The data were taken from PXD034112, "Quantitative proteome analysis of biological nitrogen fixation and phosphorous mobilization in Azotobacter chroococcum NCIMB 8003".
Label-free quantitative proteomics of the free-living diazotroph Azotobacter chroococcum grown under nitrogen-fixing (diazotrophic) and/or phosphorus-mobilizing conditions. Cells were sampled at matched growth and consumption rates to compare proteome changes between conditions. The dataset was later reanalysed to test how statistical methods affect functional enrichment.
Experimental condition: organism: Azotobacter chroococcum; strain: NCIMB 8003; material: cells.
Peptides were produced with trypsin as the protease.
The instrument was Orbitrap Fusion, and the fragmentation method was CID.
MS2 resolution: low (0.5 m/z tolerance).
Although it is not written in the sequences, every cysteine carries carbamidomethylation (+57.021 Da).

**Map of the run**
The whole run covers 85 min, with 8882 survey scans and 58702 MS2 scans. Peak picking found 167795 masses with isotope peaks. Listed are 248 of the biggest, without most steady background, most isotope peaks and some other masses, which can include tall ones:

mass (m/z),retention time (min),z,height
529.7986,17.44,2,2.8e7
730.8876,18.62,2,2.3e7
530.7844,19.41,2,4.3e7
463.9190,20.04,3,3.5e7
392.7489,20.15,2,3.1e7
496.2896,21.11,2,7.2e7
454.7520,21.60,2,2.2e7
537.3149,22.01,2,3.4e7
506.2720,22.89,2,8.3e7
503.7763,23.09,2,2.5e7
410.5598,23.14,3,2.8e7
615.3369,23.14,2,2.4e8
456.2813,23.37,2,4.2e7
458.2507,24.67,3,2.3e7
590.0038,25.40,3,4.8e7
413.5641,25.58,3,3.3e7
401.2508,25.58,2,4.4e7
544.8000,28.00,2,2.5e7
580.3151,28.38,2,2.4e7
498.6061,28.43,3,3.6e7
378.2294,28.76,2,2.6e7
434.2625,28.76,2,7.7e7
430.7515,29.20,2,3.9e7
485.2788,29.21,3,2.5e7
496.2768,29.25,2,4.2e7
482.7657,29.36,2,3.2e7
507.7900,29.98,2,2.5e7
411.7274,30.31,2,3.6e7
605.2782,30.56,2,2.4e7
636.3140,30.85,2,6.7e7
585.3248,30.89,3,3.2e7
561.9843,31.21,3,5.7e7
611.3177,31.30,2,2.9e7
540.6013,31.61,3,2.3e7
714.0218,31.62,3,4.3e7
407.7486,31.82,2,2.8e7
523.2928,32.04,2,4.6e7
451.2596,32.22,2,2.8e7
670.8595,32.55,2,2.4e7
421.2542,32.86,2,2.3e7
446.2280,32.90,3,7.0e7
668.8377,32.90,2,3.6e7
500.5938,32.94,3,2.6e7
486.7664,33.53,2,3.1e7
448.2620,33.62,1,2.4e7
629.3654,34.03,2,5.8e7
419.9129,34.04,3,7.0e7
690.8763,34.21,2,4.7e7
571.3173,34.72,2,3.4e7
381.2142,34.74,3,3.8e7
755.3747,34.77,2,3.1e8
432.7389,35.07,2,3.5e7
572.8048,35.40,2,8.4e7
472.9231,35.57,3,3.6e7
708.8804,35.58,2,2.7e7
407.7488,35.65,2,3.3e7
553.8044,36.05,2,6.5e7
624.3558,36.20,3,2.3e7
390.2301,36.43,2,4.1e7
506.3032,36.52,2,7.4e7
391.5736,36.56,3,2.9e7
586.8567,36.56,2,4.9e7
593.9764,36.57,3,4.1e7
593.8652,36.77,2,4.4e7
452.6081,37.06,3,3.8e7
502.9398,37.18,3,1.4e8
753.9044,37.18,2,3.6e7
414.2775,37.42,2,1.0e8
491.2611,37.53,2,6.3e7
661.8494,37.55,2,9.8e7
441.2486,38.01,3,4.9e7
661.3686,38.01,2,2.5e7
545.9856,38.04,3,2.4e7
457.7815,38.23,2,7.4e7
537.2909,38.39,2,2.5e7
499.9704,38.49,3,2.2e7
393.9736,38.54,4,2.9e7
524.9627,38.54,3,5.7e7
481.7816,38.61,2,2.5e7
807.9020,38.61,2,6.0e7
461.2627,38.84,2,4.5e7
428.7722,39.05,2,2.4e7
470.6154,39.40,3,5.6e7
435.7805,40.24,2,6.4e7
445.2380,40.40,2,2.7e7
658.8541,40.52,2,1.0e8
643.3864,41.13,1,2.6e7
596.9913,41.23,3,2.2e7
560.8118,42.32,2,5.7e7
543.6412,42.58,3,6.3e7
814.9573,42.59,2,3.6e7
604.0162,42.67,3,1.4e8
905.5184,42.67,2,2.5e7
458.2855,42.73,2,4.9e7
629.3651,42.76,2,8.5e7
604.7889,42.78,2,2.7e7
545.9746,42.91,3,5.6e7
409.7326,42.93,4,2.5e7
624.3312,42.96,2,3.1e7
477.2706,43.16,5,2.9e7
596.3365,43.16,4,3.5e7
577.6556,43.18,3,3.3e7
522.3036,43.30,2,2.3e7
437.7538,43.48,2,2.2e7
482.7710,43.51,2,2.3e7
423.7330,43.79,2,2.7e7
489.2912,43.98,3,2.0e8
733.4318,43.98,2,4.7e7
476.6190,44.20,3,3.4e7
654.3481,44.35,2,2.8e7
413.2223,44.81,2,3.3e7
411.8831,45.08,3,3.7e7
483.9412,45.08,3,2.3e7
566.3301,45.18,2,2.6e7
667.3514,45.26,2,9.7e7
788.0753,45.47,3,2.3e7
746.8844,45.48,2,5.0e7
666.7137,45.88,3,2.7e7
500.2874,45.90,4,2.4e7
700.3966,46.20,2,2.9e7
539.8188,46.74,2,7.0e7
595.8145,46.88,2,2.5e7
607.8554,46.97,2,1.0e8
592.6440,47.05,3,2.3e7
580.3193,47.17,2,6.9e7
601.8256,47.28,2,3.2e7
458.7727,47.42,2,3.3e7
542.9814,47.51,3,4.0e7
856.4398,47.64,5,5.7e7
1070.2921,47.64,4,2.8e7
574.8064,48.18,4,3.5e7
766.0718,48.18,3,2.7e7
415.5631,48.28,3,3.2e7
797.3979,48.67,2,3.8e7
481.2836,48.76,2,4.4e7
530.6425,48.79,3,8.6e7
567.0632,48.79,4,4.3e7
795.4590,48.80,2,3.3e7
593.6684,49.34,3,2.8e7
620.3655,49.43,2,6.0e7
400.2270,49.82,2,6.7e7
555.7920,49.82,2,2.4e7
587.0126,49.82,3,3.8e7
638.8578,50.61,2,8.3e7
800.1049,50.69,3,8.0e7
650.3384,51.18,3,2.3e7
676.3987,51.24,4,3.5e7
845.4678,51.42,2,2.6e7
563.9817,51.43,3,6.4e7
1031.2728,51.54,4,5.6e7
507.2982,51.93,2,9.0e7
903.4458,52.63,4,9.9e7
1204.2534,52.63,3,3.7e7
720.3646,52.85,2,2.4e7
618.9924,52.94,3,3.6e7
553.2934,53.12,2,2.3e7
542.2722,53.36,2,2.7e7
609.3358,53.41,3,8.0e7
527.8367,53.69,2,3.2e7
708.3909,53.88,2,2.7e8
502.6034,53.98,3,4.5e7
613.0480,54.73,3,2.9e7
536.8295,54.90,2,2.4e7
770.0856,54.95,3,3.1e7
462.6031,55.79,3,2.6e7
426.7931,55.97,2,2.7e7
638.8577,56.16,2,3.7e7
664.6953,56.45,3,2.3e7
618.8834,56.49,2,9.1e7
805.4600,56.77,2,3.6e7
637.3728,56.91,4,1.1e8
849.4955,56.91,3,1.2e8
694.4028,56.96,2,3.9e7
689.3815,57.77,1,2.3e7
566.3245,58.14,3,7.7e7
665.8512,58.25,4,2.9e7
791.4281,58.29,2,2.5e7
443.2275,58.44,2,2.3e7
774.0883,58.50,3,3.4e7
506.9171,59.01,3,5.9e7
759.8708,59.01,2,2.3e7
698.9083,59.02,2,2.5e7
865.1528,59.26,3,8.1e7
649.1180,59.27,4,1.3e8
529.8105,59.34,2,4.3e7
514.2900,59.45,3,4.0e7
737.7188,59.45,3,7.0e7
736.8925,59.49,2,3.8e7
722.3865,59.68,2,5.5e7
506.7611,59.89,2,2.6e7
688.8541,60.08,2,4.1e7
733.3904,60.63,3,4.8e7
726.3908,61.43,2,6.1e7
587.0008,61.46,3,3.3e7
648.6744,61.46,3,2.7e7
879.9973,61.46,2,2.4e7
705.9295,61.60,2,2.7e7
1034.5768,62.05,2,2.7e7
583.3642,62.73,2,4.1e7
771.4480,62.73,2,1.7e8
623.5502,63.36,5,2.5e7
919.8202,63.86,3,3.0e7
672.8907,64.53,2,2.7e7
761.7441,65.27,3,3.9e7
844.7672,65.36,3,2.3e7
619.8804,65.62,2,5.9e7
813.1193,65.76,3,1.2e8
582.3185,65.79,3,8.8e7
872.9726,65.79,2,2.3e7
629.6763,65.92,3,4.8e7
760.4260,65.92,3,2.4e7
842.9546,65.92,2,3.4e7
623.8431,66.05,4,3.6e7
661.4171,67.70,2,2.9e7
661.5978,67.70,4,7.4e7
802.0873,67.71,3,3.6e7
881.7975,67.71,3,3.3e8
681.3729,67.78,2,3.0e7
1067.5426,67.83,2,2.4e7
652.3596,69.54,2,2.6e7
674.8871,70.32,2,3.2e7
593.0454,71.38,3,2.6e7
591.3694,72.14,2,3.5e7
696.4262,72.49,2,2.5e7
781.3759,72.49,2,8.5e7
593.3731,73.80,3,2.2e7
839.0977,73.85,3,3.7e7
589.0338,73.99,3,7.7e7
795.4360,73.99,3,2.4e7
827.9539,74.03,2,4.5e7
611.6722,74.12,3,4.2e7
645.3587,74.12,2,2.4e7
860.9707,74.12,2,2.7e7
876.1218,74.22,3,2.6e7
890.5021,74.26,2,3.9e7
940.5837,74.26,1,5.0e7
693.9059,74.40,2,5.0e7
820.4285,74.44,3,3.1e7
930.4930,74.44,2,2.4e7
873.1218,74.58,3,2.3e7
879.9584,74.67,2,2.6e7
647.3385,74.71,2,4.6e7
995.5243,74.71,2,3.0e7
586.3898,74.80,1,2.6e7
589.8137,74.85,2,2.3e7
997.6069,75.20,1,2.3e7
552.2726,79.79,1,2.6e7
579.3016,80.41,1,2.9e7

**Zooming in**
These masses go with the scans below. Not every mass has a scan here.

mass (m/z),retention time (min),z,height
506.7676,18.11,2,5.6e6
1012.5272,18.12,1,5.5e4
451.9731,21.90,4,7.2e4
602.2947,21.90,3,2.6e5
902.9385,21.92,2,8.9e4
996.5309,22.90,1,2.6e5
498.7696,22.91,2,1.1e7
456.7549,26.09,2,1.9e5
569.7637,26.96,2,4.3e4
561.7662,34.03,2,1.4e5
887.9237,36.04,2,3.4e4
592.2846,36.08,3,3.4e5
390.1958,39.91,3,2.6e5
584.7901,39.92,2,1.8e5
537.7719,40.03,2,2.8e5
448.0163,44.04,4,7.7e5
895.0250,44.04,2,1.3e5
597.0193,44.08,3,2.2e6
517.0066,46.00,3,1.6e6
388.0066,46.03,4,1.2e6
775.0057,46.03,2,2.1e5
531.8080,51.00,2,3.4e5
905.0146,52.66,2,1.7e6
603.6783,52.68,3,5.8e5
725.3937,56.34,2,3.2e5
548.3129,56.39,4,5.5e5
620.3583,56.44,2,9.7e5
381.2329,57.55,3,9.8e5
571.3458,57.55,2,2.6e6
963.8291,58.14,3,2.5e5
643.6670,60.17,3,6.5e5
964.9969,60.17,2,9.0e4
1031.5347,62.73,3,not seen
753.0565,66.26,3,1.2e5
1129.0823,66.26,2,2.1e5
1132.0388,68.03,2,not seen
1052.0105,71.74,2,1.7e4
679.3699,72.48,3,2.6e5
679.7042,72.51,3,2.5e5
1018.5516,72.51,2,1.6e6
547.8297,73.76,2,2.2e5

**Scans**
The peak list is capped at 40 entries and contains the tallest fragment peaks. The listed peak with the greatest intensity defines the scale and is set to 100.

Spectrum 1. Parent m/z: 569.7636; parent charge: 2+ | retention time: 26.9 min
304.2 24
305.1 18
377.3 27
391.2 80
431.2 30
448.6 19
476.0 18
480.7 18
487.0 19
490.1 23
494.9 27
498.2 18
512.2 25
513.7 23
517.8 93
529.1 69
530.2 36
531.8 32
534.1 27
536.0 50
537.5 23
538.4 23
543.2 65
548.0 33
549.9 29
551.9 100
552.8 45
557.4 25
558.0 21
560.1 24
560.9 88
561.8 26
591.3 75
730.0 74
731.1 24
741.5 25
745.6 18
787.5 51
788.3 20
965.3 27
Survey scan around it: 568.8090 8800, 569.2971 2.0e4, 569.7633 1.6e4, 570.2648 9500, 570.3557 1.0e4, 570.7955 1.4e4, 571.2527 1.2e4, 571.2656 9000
Identified fragments:
y2: 304.2
y3: 391.2
y4: 490.1
y5: 591.3
b5: 548.0
b4-H2O: 431.2
parent-H2O++: 560.9
Putative peptide: EGDM[+15.9949]VTVSER
Match confidence: probable
Other contenders: -

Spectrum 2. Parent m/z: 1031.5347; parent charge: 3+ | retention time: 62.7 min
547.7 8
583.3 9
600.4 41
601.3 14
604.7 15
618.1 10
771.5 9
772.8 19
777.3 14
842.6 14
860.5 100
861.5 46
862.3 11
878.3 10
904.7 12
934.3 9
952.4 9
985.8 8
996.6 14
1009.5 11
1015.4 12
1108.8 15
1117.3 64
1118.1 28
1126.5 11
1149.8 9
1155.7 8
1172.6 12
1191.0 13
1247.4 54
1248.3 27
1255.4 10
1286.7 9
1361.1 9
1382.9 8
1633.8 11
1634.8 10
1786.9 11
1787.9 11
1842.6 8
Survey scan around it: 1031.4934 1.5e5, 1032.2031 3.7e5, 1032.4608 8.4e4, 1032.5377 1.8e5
Identified fragments:
y5: 600.4
y10: 1172.6
y16: 1786.9
y20++: 1117.3
b8: 860.5
b10++: 547.7
b17++: 904.7
b21++: 1126.5
b22++: 1191.0
b23++: 1247.4
y5-NH3: 583.3
b19-H2O++: 1009.5
b24-H2O++: 1286.7
y5 M+1: 601.3
b8 M+1: 861.5
y16 M+1: 1787.9
Putative peptide: YGVRPATDPHIVGSLDELDSQELPENLK
Match confidence: probable
Other contenders: -

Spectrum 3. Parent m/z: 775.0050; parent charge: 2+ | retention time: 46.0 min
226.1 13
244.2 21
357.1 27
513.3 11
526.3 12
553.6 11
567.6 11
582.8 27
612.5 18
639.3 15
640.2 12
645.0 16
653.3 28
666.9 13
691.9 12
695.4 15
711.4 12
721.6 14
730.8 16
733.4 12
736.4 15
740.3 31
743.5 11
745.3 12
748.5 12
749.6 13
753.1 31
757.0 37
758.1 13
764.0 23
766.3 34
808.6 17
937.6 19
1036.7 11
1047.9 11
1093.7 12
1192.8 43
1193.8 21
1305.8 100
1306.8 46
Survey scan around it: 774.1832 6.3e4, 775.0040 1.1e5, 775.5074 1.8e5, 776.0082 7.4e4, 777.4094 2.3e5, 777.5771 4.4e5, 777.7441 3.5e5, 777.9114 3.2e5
Identified fragments:
y2: 244.2
y5: 513.3
y6: 612.5
y11: 1192.8
b6: 695.4
b7: 808.6
b8: 937.6
b9: 1036.7
b10: 1093.7
b12: 1305.8
y2-H2O: 226.1
y3 or b3: 357.1
parent-H2O++: 766.3
y11 M+1: 1193.8
b12 M+1: 1306.8
Putative peptide: TVRPLKIEVGVLPK
Match confidence: confident
Other contenders: -

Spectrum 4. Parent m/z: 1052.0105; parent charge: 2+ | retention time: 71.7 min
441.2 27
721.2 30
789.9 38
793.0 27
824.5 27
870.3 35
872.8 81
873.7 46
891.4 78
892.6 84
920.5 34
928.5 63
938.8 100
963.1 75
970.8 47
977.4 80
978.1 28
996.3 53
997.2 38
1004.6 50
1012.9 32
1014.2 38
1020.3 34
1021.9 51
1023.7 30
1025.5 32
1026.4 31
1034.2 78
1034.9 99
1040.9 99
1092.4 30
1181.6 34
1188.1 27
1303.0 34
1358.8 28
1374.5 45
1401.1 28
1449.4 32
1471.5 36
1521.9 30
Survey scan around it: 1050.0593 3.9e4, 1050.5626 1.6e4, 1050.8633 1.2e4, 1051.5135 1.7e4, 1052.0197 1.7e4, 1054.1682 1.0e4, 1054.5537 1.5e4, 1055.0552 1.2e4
Identified fragments: nothing assigned
Putative peptide: unassigned

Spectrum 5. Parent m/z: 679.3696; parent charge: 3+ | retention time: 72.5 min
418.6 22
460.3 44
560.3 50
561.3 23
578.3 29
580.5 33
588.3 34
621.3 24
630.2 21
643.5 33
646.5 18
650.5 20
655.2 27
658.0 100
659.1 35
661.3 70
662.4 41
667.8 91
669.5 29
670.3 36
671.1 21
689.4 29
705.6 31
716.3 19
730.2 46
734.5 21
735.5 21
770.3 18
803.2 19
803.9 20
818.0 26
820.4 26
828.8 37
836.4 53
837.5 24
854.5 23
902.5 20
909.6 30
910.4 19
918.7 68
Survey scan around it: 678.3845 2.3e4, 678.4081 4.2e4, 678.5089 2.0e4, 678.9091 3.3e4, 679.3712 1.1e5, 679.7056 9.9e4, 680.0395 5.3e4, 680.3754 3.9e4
Identified fragments:
y5: 460.3
y6: 588.3
y7: 689.4
y8: 836.4
y11++: 580.5
y14++: 730.2
y15++: 803.9
y17++: 918.7
b5: 578.3
y17-H2O++: 909.6
b5-H2O: 560.3
b5-H2O M+1: 561.3
y8 M+1: 837.5
Putative peptide: TVETFTPTPLLFTQGAANK
Match confidence: probable
Other contenders: -

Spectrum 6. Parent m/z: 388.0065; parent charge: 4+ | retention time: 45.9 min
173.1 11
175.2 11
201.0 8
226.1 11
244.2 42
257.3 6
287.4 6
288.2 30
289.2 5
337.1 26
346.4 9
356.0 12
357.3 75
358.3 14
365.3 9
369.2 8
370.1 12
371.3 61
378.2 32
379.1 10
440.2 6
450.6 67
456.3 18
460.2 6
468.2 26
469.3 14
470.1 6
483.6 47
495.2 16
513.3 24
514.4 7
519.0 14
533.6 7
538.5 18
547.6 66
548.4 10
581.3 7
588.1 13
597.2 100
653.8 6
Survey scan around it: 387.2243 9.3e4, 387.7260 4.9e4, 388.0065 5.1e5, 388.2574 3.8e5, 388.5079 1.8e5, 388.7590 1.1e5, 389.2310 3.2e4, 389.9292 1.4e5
Identified fragments:
y2: 244.2
y4: 456.3
y5: 513.3
y5++: 257.3
y7++: 371.3
y12+++: 450.6
y13+++: 483.6
b2: 201.0
b9++: 519.0
b9+++: 346.4
b10++: 547.6
y2-H2O: 226.1
b10-H2O++: 538.5
a2: 173.1
y3 or b3: 357.3
b11-H2O++ or y11-H2O++: 588.1
y11++ or b11++: 597.2
y5 M+1: 514.4
Putative peptide: TVRPLKIEVGVLPK
Match confidence: confident
Other contenders: -

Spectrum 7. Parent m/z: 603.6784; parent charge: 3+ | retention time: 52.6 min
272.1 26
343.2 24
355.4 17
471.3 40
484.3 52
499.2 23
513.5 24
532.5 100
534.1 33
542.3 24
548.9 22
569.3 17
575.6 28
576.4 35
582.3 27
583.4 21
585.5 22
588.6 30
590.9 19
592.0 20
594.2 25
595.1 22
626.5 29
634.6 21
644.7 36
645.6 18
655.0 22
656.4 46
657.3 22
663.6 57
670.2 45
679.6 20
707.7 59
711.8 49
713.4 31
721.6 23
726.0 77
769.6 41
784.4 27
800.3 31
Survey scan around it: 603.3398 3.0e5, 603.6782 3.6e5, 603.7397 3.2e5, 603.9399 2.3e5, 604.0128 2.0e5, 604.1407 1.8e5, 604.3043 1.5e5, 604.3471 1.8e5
Identified fragments:
y3: 343.2
y4: 471.3
y5: 542.3
y6: 656.4
y7: 784.4
y9++: 499.2
y10++: 548.9
y12++: 663.6
b5: 484.3
b7: 713.4
b10++: 513.5
b12++: 634.6
b13++: 670.2
y2 or b3: 272.1
y14++ or b15++: 769.6
y6 M+1: 657.3
Putative peptide: TGILVTQVNVQNAQAPR
Match confidence: confident
Other contenders: -

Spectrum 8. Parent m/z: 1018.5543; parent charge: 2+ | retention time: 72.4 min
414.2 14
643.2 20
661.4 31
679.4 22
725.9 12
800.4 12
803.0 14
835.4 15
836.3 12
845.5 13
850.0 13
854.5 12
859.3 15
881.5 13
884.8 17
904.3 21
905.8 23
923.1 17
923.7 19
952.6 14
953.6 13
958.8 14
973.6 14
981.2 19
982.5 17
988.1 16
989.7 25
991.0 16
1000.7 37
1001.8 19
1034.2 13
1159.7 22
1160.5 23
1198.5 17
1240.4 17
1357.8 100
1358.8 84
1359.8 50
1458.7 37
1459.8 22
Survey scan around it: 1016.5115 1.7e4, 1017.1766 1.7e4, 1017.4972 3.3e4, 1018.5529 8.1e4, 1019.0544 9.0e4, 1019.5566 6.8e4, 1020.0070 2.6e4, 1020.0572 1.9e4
Identified fragments:
y11: 1159.7
y13: 1357.8
y14: 1458.7
b6: 679.4
b6-H2O: 661.4
b8-H2O: 859.3
y13 M+1: 1358.8
y14 M+1: 1459.8
Putative peptide: TVETFTPTPLLFTQGAANK
Match confidence: probable
Other contenders: -

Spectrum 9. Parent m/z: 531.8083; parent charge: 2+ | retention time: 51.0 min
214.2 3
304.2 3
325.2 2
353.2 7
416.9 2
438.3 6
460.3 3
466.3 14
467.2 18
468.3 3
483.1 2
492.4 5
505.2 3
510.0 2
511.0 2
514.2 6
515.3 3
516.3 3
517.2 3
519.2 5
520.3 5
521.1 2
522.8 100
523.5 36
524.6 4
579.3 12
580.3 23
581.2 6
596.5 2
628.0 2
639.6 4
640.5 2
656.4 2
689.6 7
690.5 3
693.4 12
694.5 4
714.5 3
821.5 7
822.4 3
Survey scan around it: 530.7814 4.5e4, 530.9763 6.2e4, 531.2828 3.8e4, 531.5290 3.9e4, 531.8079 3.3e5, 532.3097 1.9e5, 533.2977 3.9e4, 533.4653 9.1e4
Identified fragments:
y2: 304.2
y3: 467.2
y4: 580.3
y5: 693.4
y7: 821.5
b6: 596.5
b4-NH3: 353.2
b5-NH3: 466.3
b6-NH3: 579.3
a2: 214.2
parent-H2O++: 522.8
y3 M+1: 468.3
y4 M+1: 581.2
y5 M+1: 694.5
y7 M+1: 822.4
Putative peptide: QLGAILYER
Match confidence: confident
Other contenders: -

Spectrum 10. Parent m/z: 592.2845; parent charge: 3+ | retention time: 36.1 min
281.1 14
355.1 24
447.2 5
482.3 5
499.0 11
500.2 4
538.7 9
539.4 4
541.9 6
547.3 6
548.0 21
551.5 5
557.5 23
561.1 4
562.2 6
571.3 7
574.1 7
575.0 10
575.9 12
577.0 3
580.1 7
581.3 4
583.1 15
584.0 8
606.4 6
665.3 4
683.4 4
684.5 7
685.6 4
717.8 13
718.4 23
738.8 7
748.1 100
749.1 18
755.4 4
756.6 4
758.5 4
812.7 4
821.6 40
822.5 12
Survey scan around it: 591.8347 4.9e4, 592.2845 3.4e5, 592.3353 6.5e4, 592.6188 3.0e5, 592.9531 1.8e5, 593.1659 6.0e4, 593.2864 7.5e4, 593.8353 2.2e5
Identified fragments:
y2: 281.1
y9++: 547.3
b10++: 606.4
b12++: 683.4
b13++: 748.1
b14++: 821.6
b6-NH3: 665.3
y8++ or b13+++: 499.0
y9-NH3++ or y9-H2O++: 538.7
Putative peptide: ATHRDTPFREPGEFD
Match confidence: confident
Other contenders: -

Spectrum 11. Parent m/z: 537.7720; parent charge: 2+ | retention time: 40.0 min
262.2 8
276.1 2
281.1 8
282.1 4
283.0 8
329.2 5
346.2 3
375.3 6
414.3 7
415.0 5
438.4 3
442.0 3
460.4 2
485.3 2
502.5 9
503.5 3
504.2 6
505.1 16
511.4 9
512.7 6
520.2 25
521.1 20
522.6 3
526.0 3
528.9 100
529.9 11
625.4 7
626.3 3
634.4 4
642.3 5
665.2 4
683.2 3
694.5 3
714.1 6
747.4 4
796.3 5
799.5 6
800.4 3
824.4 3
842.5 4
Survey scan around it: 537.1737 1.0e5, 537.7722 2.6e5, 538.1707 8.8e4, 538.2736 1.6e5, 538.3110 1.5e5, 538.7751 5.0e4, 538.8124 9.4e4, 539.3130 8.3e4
Identified fragments:
y2: 262.2
y3: 375.3
y5: 625.4
y7: 799.5
b2: 276.1
y6-H2O: 694.5
b3-NH3: 346.2
b5-NH3: 520.2
b6-NH3: 683.2
b7-NH3: 796.3
parent-H2O++: 528.9
y5 M+1: 626.3
y7 M+1: 800.4
Putative peptide: QFSSSYLSR
Match confidence: likely
Other contenders: -

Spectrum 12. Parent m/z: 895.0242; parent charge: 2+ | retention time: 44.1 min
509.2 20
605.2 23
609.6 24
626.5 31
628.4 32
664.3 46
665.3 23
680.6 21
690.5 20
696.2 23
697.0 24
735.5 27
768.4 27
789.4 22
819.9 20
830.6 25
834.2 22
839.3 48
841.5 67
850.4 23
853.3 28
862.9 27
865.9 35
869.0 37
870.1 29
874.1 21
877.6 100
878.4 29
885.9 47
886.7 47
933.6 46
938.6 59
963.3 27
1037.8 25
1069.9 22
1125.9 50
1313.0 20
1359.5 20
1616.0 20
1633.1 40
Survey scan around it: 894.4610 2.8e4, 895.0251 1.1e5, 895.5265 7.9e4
Identified fragments:
y11: 1125.9
y15++: 789.4
b6: 664.3
b7: 735.5
b9: 933.6
b14++: 680.6
y10-NH3: 1037.8
parent-H2O++: 885.9
b6 M+1: 665.3
Putative peptide: VIGQHEAVVAVANAVRR
Match confidence: probable
Other contenders: -

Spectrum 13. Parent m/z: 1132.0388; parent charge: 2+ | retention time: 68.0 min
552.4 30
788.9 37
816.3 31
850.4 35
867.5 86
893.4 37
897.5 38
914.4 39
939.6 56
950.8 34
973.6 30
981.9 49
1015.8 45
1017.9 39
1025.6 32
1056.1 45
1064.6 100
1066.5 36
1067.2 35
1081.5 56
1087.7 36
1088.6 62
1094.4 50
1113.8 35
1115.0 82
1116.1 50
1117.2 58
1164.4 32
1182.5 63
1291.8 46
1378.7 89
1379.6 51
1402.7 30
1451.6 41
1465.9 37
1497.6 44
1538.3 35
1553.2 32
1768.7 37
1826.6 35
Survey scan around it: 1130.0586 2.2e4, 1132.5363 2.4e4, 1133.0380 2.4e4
Identified fragments:
y10: 1182.5
y12: 1378.7
y13: 1465.9
b14: 1497.6
y9 or b10: 1081.5
y12 M+1: 1379.6
Putative peptide: GQYFTNSSPVTGEEFAEFPR
Match confidence: probable
Other contenders: -

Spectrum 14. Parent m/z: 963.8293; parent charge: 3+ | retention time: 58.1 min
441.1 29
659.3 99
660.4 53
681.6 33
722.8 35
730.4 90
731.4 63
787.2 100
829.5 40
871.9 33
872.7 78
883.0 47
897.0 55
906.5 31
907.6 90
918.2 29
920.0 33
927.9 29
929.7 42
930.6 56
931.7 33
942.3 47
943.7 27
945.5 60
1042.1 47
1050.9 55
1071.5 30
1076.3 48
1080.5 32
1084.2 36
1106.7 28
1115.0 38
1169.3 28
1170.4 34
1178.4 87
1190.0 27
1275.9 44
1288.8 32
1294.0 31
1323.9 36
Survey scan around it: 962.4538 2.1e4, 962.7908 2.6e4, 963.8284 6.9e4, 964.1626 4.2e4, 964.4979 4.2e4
Identified fragments:
y5: 659.3
y6: 730.4
y7: 829.5
y8: 930.6
y12++: 722.8
y13++: 787.2
y15++: 872.7
y18++: 1050.9
y19++: 1115.0
y20++: 1178.4
b8: 918.2
b19++: 1080.5
b23++: 1294.0
y11 or y22++: 1288.8
y5 M+1: 660.4
y8 M+1: 931.7
Putative peptide: ELAGYQQQLDGIERTQQ[+0.9840]TVAPQMQR
Match confidence: possible
Other contenders: ELAGYQQQLDGIERTQ[+0.9840]QTVAPQMQR [unlikely]; ELAGYQQQ[+0.9840]LDGIERTQQTVAPQMQR [unlikely]

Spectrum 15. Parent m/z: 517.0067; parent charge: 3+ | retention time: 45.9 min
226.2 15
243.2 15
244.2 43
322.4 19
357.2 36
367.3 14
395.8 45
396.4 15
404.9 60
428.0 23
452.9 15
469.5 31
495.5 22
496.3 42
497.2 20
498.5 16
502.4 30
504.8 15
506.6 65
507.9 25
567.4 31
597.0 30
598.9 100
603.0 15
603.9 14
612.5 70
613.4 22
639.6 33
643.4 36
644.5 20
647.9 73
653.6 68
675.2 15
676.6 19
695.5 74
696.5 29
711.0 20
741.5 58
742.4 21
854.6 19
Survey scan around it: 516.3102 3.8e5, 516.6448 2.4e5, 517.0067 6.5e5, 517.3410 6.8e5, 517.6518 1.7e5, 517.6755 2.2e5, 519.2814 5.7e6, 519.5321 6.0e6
Same neutral mass as scan 3, at another charge and at about the same time. Shared peaks include that scan's b6, y2 and y6.
Identified fragments:
y2: 244.2
y6: 612.5
y7: 741.5
y8: 854.6
y8++: 428.0
y12++: 675.2
b5: 567.4
b6: 695.5
b7++: 404.9
b8++: 469.5
b12++: 653.6
y2-H2O: 226.2
b3 or y3: 357.2
y11++ or b11++: 597.0
y6 M+1: 613.4
b6 M+1: 696.5
y7 M+1: 742.4
Putative peptide: TVRPLKIEVGVLPK
Match confidence: confident
Other contenders: -

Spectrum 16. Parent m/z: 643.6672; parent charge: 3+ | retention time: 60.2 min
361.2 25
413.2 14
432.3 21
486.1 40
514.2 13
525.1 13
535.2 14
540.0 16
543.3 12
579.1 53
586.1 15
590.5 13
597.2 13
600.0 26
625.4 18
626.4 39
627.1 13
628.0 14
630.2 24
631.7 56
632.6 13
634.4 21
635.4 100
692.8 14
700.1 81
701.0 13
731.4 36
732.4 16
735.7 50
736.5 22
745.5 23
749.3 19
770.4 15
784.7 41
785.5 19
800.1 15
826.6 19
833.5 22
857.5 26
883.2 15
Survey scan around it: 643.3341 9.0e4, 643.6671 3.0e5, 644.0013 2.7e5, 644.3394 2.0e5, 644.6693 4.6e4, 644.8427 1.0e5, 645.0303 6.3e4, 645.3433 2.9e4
Identified fragments:
y7: 833.5
y8++: 486.1
y10++: 579.1
y11++: 635.4
y12++: 700.1
y13++: 735.7
y14++: 800.1
y15++: 857.5
b5-NH3: 514.2
Putative peptide: QSDEAELSVHDTFPILK
Match confidence: confident
Other contenders: -

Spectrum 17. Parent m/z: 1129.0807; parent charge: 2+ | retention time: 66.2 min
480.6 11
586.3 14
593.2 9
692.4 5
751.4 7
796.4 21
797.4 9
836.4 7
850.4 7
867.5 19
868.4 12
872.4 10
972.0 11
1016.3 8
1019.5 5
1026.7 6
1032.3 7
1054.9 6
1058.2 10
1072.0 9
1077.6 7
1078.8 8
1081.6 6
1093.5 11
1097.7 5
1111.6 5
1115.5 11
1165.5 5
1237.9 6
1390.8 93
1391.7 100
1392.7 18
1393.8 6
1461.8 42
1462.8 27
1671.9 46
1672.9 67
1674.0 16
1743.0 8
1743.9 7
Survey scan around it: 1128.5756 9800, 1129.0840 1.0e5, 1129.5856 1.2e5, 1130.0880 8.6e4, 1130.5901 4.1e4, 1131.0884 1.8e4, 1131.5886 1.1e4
Identified fragments:
y5: 593.2
y6: 692.4
y10: 1165.5
y13: 1390.8
y14: 1461.8
y16: 1671.9
y16++: 836.4
y17: 1743.0
y17++: 872.4
y19++: 972.0
b5: 586.3
b7: 796.4
b8: 867.5
b8-NH3: 850.4
b7 M+1: 797.4
b8 M+1: 868.4
y13 M+1: 1391.7
y14 M+1: 1462.8
y17 M+1: 1743.9
Putative peptide: WQAEAPIAPGASQEEVLAAYR
Match confidence: confident
Other contenders: -

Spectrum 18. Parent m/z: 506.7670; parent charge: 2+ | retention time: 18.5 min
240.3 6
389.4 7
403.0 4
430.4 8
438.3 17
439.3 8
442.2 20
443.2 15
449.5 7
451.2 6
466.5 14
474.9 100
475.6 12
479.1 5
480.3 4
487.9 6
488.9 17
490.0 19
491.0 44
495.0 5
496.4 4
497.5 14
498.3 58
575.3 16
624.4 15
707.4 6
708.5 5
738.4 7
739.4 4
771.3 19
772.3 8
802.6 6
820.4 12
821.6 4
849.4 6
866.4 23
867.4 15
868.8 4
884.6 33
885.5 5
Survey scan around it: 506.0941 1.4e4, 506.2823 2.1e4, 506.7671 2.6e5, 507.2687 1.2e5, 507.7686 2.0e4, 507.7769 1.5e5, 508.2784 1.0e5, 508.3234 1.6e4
Identified fragments:
y3: 438.3
y5: 624.4
y6: 771.3
y7: 884.6
b5: 575.3
b6: 738.4
b7: 866.4
b7-NH3: 849.4
b6 M+1: 739.4
y6 M+1: 772.3
y7 M+1: 885.5
Putative peptide: KLM[+15.9949]GEYQK
Match confidence: confident
Other contenders: -

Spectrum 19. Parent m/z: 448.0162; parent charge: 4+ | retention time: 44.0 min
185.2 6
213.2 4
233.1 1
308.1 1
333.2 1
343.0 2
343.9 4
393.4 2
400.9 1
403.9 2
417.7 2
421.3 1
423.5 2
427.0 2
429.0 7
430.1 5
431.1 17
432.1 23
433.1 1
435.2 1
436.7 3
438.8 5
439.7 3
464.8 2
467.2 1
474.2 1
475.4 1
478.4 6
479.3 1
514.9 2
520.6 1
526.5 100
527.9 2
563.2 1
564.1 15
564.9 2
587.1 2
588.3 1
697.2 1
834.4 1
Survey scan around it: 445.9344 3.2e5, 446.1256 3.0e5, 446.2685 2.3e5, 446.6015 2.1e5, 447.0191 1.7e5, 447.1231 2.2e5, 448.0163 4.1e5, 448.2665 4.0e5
Identified fragments:
y6++: 343.9
y7++: 393.4
y8++: 429.0
y9++: 478.4
y10++: 527.9
y15+++: 526.5
b2: 213.2
a2: 185.2
Putative peptide: VIGQHEAVVAVANAVRR
Match confidence: confident
Other contenders: -

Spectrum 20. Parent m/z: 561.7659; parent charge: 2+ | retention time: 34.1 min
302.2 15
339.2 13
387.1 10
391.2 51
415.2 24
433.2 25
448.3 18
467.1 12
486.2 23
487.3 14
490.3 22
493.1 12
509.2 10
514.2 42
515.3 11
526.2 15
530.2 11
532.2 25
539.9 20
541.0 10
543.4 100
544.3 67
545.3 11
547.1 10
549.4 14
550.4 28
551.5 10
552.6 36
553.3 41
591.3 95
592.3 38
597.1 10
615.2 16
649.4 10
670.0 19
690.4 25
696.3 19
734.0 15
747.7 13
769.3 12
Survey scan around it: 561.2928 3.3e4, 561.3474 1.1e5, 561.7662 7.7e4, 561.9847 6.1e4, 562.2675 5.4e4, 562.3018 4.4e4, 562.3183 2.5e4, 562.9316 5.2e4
Against scan 1, this peptide measures about 16.00 Da lighter. Shared peaks include scan 1's y3, y4 and y5. Shifted by that mass: that scan's b5 to 532.2.
Identified fragments:
y3: 391.2
y4: 490.3
y5: 591.3
y6: 690.4
b3: 302.2
b4: 433.2
b5: 532.2
b5-H2O: 514.2
b6-H2O: 615.2
parent-H2O++: 552.6
b5-H2O M+1: 515.3
y5 M+1: 592.3
Putative peptide: EGDMVTVSER
Match confidence: confident
Other contenders: -

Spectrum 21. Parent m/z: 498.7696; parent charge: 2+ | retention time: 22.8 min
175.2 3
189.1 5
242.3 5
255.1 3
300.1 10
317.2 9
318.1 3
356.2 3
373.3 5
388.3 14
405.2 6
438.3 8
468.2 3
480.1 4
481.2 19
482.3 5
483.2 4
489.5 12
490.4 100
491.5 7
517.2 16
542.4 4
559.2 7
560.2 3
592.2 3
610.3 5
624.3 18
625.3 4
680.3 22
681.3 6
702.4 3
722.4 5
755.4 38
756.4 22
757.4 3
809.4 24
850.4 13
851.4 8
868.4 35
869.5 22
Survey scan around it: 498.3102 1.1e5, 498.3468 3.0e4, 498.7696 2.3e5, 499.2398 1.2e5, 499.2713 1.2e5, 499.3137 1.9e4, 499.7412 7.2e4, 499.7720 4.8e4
Against scan 18, the neutral mass is about 15.99 Da lighter. Recurring here: that scan's y3 and y5. Shifted by that mass: that scan's b5 to 559.2, b6 to 722.4, b7 to 850.4, y6 to 755.4, y7 to 868.4.
Identified fragments:
y3: 438.3
y5: 624.3
y6: 755.4
y7: 868.4
b2: 242.3
b3: 373.3
b5: 559.2
b6: 722.4
b7: 850.4
b3-NH3: 356.2
b5-NH3: 542.4
b5 M+1: 560.2
y5 M+1: 625.3
y6 M+1: 756.4
y7 M+1: 869.5
Putative peptide: KLMGEYQK
Match confidence: confident
Other contenders: -

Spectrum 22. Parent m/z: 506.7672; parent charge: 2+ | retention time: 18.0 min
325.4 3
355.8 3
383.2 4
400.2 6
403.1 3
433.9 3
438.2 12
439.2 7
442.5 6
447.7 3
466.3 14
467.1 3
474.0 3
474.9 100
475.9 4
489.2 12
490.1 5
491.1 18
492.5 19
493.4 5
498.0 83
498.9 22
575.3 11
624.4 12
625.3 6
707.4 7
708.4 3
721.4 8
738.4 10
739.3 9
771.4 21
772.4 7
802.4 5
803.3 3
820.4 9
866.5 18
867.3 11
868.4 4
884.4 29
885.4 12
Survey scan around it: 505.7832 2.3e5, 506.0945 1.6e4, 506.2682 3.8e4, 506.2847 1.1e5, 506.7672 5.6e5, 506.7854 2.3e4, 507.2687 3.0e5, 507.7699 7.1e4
The same precursor as scan 18. The peaks in common include scan 18's b5, b6, b7, y3, y5, y6 and y7.
Identified fragments:
y3: 438.2
y5: 624.4
y6: 771.4
y7: 884.4
b5: 575.3
b6: 738.4
b7: 866.5
b6-NH3: 721.4
parent-H2O++: 498.0
y5 M+1: 625.3
y6 M+1: 772.4
b7 M+1: 867.3
y7 M+1: 885.4
Putative peptide: KLM[+15.9949]GEYQK
Match confidence: confident
Other contenders: -

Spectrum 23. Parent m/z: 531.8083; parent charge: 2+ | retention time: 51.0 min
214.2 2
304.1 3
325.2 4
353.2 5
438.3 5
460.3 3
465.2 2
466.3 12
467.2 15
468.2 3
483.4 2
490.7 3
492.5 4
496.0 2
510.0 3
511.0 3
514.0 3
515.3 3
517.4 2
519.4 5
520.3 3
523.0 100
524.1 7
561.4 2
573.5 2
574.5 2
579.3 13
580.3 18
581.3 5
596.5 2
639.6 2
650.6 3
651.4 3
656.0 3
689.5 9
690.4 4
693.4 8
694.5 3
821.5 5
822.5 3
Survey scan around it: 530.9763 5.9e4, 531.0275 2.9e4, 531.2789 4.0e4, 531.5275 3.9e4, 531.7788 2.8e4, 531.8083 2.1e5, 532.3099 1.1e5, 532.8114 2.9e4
Same precursor as scan 9 and at about the same time. Recurring here: that scan's b6, y2, y3, y4, y5 and y7.
Identified fragments:
y2: 304.1
y3: 467.2
y4: 580.3
y5: 693.4
y7: 821.5
b5: 483.4
b6: 596.5
b4-NH3: 353.2
b5-NH3: 466.3
b6-NH3: 579.3
a2: 214.2
parent-H2O++: 523.0
y3 M+1: 468.2
y4 M+1: 581.3
y5 M+1: 694.5
y7 M+1: 822.5
Putative peptide: QLGAILYER
Match confidence: confident
Other contenders: -

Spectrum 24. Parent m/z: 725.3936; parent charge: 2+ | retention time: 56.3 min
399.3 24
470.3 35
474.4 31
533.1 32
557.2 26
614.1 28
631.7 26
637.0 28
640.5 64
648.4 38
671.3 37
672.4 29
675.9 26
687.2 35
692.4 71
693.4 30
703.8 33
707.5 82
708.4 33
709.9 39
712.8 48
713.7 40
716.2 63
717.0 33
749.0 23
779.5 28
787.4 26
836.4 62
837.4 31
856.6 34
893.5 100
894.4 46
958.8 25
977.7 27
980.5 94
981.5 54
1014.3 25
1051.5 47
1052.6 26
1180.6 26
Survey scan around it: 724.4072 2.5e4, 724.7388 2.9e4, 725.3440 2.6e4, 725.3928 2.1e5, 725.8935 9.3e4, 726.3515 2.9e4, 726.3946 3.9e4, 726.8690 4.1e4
Identified fragments:
y4: 474.4
y6: 692.4
y7: 779.5
y8: 836.4
y9: 893.5
y10: 980.5
y11: 1051.5
y12: 1180.6
y13++: 640.5
b4: 399.3
b5: 470.3
b6: 557.2
b8: 671.3
parent-H2O++: 716.2
y6 M+1: 693.4
y8 M+1: 837.4
y9 M+1: 894.4
y10 M+1: 981.5
y11 M+1: 1052.6
Putative peptide: AVVEASGGSFADIVK
Match confidence: confident
Other contenders: -

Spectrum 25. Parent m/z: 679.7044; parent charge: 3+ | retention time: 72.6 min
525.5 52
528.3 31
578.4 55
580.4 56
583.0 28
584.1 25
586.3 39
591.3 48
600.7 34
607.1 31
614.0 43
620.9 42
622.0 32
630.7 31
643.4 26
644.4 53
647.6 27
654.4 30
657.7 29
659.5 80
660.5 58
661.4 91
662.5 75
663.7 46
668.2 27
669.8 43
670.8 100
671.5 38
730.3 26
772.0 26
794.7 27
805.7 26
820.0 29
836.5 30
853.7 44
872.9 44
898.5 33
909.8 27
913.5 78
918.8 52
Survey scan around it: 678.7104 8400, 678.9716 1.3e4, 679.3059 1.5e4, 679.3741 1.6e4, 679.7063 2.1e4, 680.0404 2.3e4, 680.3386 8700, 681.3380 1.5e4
Identified fragments:
y8: 836.5
y11++: 580.4
y12++: 630.7
y14++: 730.3
y17++: 918.8
b5: 578.4
b11++: 600.7
y15-H2O++: 794.7
Putative peptide: TVETFTPTPLLFTQGAANK isolated at M+1
Match confidence: unlikely
Other contenders: -

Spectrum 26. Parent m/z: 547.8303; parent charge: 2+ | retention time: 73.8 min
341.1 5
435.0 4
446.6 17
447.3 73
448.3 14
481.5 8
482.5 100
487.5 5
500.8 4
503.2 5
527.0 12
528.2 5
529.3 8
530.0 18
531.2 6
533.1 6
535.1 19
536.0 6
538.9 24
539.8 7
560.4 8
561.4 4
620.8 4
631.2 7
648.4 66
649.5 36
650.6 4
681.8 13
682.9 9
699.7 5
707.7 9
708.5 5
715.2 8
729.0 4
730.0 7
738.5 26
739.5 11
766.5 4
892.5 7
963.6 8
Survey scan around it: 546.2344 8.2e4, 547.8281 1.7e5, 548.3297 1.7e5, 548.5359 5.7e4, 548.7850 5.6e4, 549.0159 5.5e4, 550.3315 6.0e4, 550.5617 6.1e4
Identified fragments:
y4: 447.3
y5: 560.4
b5: 535.1
b6: 648.4
b8: 892.5
b9: 963.6
b9++: 482.5
parent-H2O++: 538.9
y4 M+1: 448.3
b5 M+1: 536.0
y5 M+1: 561.4
b6 M+1: 649.5
Putative peptide: HVQVALPFAL
Match confidence: probable
Other contenders: -

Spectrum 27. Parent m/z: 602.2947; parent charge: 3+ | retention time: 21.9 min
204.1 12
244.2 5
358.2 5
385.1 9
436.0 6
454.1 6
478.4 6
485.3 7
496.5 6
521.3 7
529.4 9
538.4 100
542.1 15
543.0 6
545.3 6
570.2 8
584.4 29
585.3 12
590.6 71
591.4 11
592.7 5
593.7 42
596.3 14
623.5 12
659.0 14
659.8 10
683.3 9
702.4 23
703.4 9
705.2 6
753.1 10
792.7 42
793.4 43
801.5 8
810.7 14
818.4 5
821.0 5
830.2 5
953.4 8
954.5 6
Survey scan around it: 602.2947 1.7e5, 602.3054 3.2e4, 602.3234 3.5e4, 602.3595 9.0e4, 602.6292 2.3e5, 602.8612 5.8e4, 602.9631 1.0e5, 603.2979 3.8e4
Identified fragments:
y2: 204.1
y8++: 485.3
y10++: 623.5
y11++: 659.0
y12++: 702.4
y13++: 753.1
y14++: 810.7
b4-NH3: 385.1
b7-H2O: 705.2
b8-H2O: 818.4
b9-H2O++: 478.4
b14-H2O++: 792.7
b15-H2O++: 821.0
y9++ or b6-H2O: 542.1
b14++ or y14-H2O++: 801.5
parent-H2O+++: 596.3
Putative peptide: QGDTSAYIHEQKQDGK
Match confidence: confident
Other contenders: -

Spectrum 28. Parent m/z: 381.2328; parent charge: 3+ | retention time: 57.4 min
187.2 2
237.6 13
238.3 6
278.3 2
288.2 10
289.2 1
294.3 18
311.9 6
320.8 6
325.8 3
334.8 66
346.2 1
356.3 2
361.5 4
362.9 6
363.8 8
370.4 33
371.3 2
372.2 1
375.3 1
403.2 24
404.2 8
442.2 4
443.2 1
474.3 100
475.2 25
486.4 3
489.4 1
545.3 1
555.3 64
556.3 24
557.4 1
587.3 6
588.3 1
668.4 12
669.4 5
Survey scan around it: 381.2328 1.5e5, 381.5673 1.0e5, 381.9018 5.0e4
Identified fragments:
y2: 288.2
y3: 403.2
y4: 474.3
y4++: 237.6
y5: 587.3
y5++: 294.3
b4: 442.2
b5: 555.3
b5++: 278.3
b6: 668.4
b6++: 334.8
b7++: 370.4
b6-H2O++: 325.8
y3 M+1: 404.2
b4 M+1: 443.2
y4 M+1: 475.2
b5 M+1: 556.3
y5 M+1: 588.3
b6 M+1: 669.4
Putative peptide: RLGDLLADIR
Match confidence: probable
Other contenders: -

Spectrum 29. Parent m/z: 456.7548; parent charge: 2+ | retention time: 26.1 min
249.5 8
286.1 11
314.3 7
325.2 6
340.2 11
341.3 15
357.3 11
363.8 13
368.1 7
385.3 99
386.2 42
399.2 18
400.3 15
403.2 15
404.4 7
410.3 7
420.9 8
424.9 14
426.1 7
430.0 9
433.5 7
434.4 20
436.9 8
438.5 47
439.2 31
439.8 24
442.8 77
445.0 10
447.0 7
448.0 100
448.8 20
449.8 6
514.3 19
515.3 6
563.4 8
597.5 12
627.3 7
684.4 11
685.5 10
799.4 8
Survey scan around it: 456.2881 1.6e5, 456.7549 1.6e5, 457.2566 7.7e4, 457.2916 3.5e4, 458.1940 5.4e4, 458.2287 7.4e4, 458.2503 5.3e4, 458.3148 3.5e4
Identified fragments: nothing assigned
Putative peptide: unknown

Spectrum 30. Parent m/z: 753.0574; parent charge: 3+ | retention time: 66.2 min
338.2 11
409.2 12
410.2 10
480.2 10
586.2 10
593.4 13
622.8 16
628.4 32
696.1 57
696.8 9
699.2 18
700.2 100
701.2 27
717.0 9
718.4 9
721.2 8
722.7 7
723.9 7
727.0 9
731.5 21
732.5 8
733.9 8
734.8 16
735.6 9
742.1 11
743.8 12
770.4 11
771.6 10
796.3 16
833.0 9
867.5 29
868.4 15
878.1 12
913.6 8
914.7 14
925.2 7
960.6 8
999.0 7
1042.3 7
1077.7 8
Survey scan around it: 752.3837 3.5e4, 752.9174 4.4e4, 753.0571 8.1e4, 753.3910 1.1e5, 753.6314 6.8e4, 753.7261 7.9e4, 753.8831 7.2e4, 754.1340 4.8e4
Same neutral mass as scan 17, in a different charge state and at about the same time. Recurring here: scan 17's b5, b7, b8 and y5.
Identified fragments:
y2: 338.2
y3: 409.2
y4: 480.2
y5: 593.4
y13++: 696.1
y14++: 731.5
b5: 586.2
b7: 796.3
b8: 867.5
b16++: 833.0
b18++: 925.2
b19++: 960.6
b20++: 1042.3
b8 M+1: 868.4
Putative peptide: WQAEAPIAPGASQEEVLAAYR
Match confidence: probable
Other contenders: -

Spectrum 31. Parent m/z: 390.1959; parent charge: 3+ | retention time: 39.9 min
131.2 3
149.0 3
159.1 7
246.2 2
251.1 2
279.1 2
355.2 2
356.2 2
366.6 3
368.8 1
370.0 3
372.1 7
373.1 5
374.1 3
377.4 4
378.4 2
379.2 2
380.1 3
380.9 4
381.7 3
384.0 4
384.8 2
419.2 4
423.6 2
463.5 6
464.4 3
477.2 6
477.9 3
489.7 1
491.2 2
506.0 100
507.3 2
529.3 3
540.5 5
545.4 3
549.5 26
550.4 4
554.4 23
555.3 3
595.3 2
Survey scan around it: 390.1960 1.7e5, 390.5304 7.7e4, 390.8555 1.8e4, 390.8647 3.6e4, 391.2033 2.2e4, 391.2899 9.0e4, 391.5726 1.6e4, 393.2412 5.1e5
Identified fragments:
y4: 491.2
y8++: 506.0
y9++: 549.5
Putative peptide: ASGWFEGMKR
Match confidence: confident
Other contenders: -

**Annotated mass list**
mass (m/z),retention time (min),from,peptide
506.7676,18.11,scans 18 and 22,KLM[+15.9949]GEYQK
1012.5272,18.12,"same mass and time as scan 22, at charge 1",KLM[+15.9949]GEYQK
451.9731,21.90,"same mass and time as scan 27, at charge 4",QGDTSAYIHEQKQDGK
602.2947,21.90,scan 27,QGDTSAYIHEQKQDGK
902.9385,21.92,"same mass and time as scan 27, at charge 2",QGDTSAYIHEQKQDGK
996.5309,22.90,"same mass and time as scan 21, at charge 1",KLMGEYQK
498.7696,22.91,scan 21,KLMGEYQK
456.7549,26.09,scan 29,unlabelled
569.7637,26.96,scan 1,EGDM[+15.9949]VTVSER
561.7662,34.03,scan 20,EGDMVTVSER
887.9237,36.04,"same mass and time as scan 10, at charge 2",ATHRDTPFREPGEFD
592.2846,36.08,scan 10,ATHRDTPFREPGEFD
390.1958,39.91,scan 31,ASGWFEGMKR
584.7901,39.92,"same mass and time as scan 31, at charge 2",ASGWFEGMKR
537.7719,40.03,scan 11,QFSSSYLSR (uncertain)
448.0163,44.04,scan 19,VIGQHEAVVAVANAVRR
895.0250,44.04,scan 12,VIGQHEAVVAVANAVRR
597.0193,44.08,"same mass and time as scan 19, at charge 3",VIGQHEAVVAVANAVRR
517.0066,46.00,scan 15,TVRPLKIEVGVLPK
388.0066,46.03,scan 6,TVRPLKIEVGVLPK
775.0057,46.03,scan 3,TVRPLKIEVGVLPK
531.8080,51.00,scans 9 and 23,QLGAILYER
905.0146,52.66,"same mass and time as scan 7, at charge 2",TGILVTQVNVQNAQAPR
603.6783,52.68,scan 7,TGILVTQVNVQNAQAPR
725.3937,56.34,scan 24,AVVEASGGSFADIVK
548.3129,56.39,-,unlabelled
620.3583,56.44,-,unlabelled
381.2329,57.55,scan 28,RLGDLLADIR
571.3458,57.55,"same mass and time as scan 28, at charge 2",RLGDLLADIR
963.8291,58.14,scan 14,ELAGYQQQLDGIERTQQ[+0.9840]TVAPQMQR (uncertain)
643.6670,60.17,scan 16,QSDEAELSVHDTFPILK
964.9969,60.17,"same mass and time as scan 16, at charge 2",QSDEAELSVHDTFPILK
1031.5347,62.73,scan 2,YGVRPATDPHIVGSLDELDSQELPENLK
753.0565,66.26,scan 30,WQAEAPIAPGASQEEVLAAYR
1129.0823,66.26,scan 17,WQAEAPIAPGASQEEVLAAYR
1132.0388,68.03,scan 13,GQYFTNSSPVTGEEFAEFPR
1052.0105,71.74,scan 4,unlabelled
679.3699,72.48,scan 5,TVETFTPTPLLFTQGAANK
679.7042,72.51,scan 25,TVETFTPTPLLFTQGAANK isolated at M+1 (only a guess)
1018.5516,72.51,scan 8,TVETFTPTPLLFTQGAANK
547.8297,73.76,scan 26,HVQVALPFAL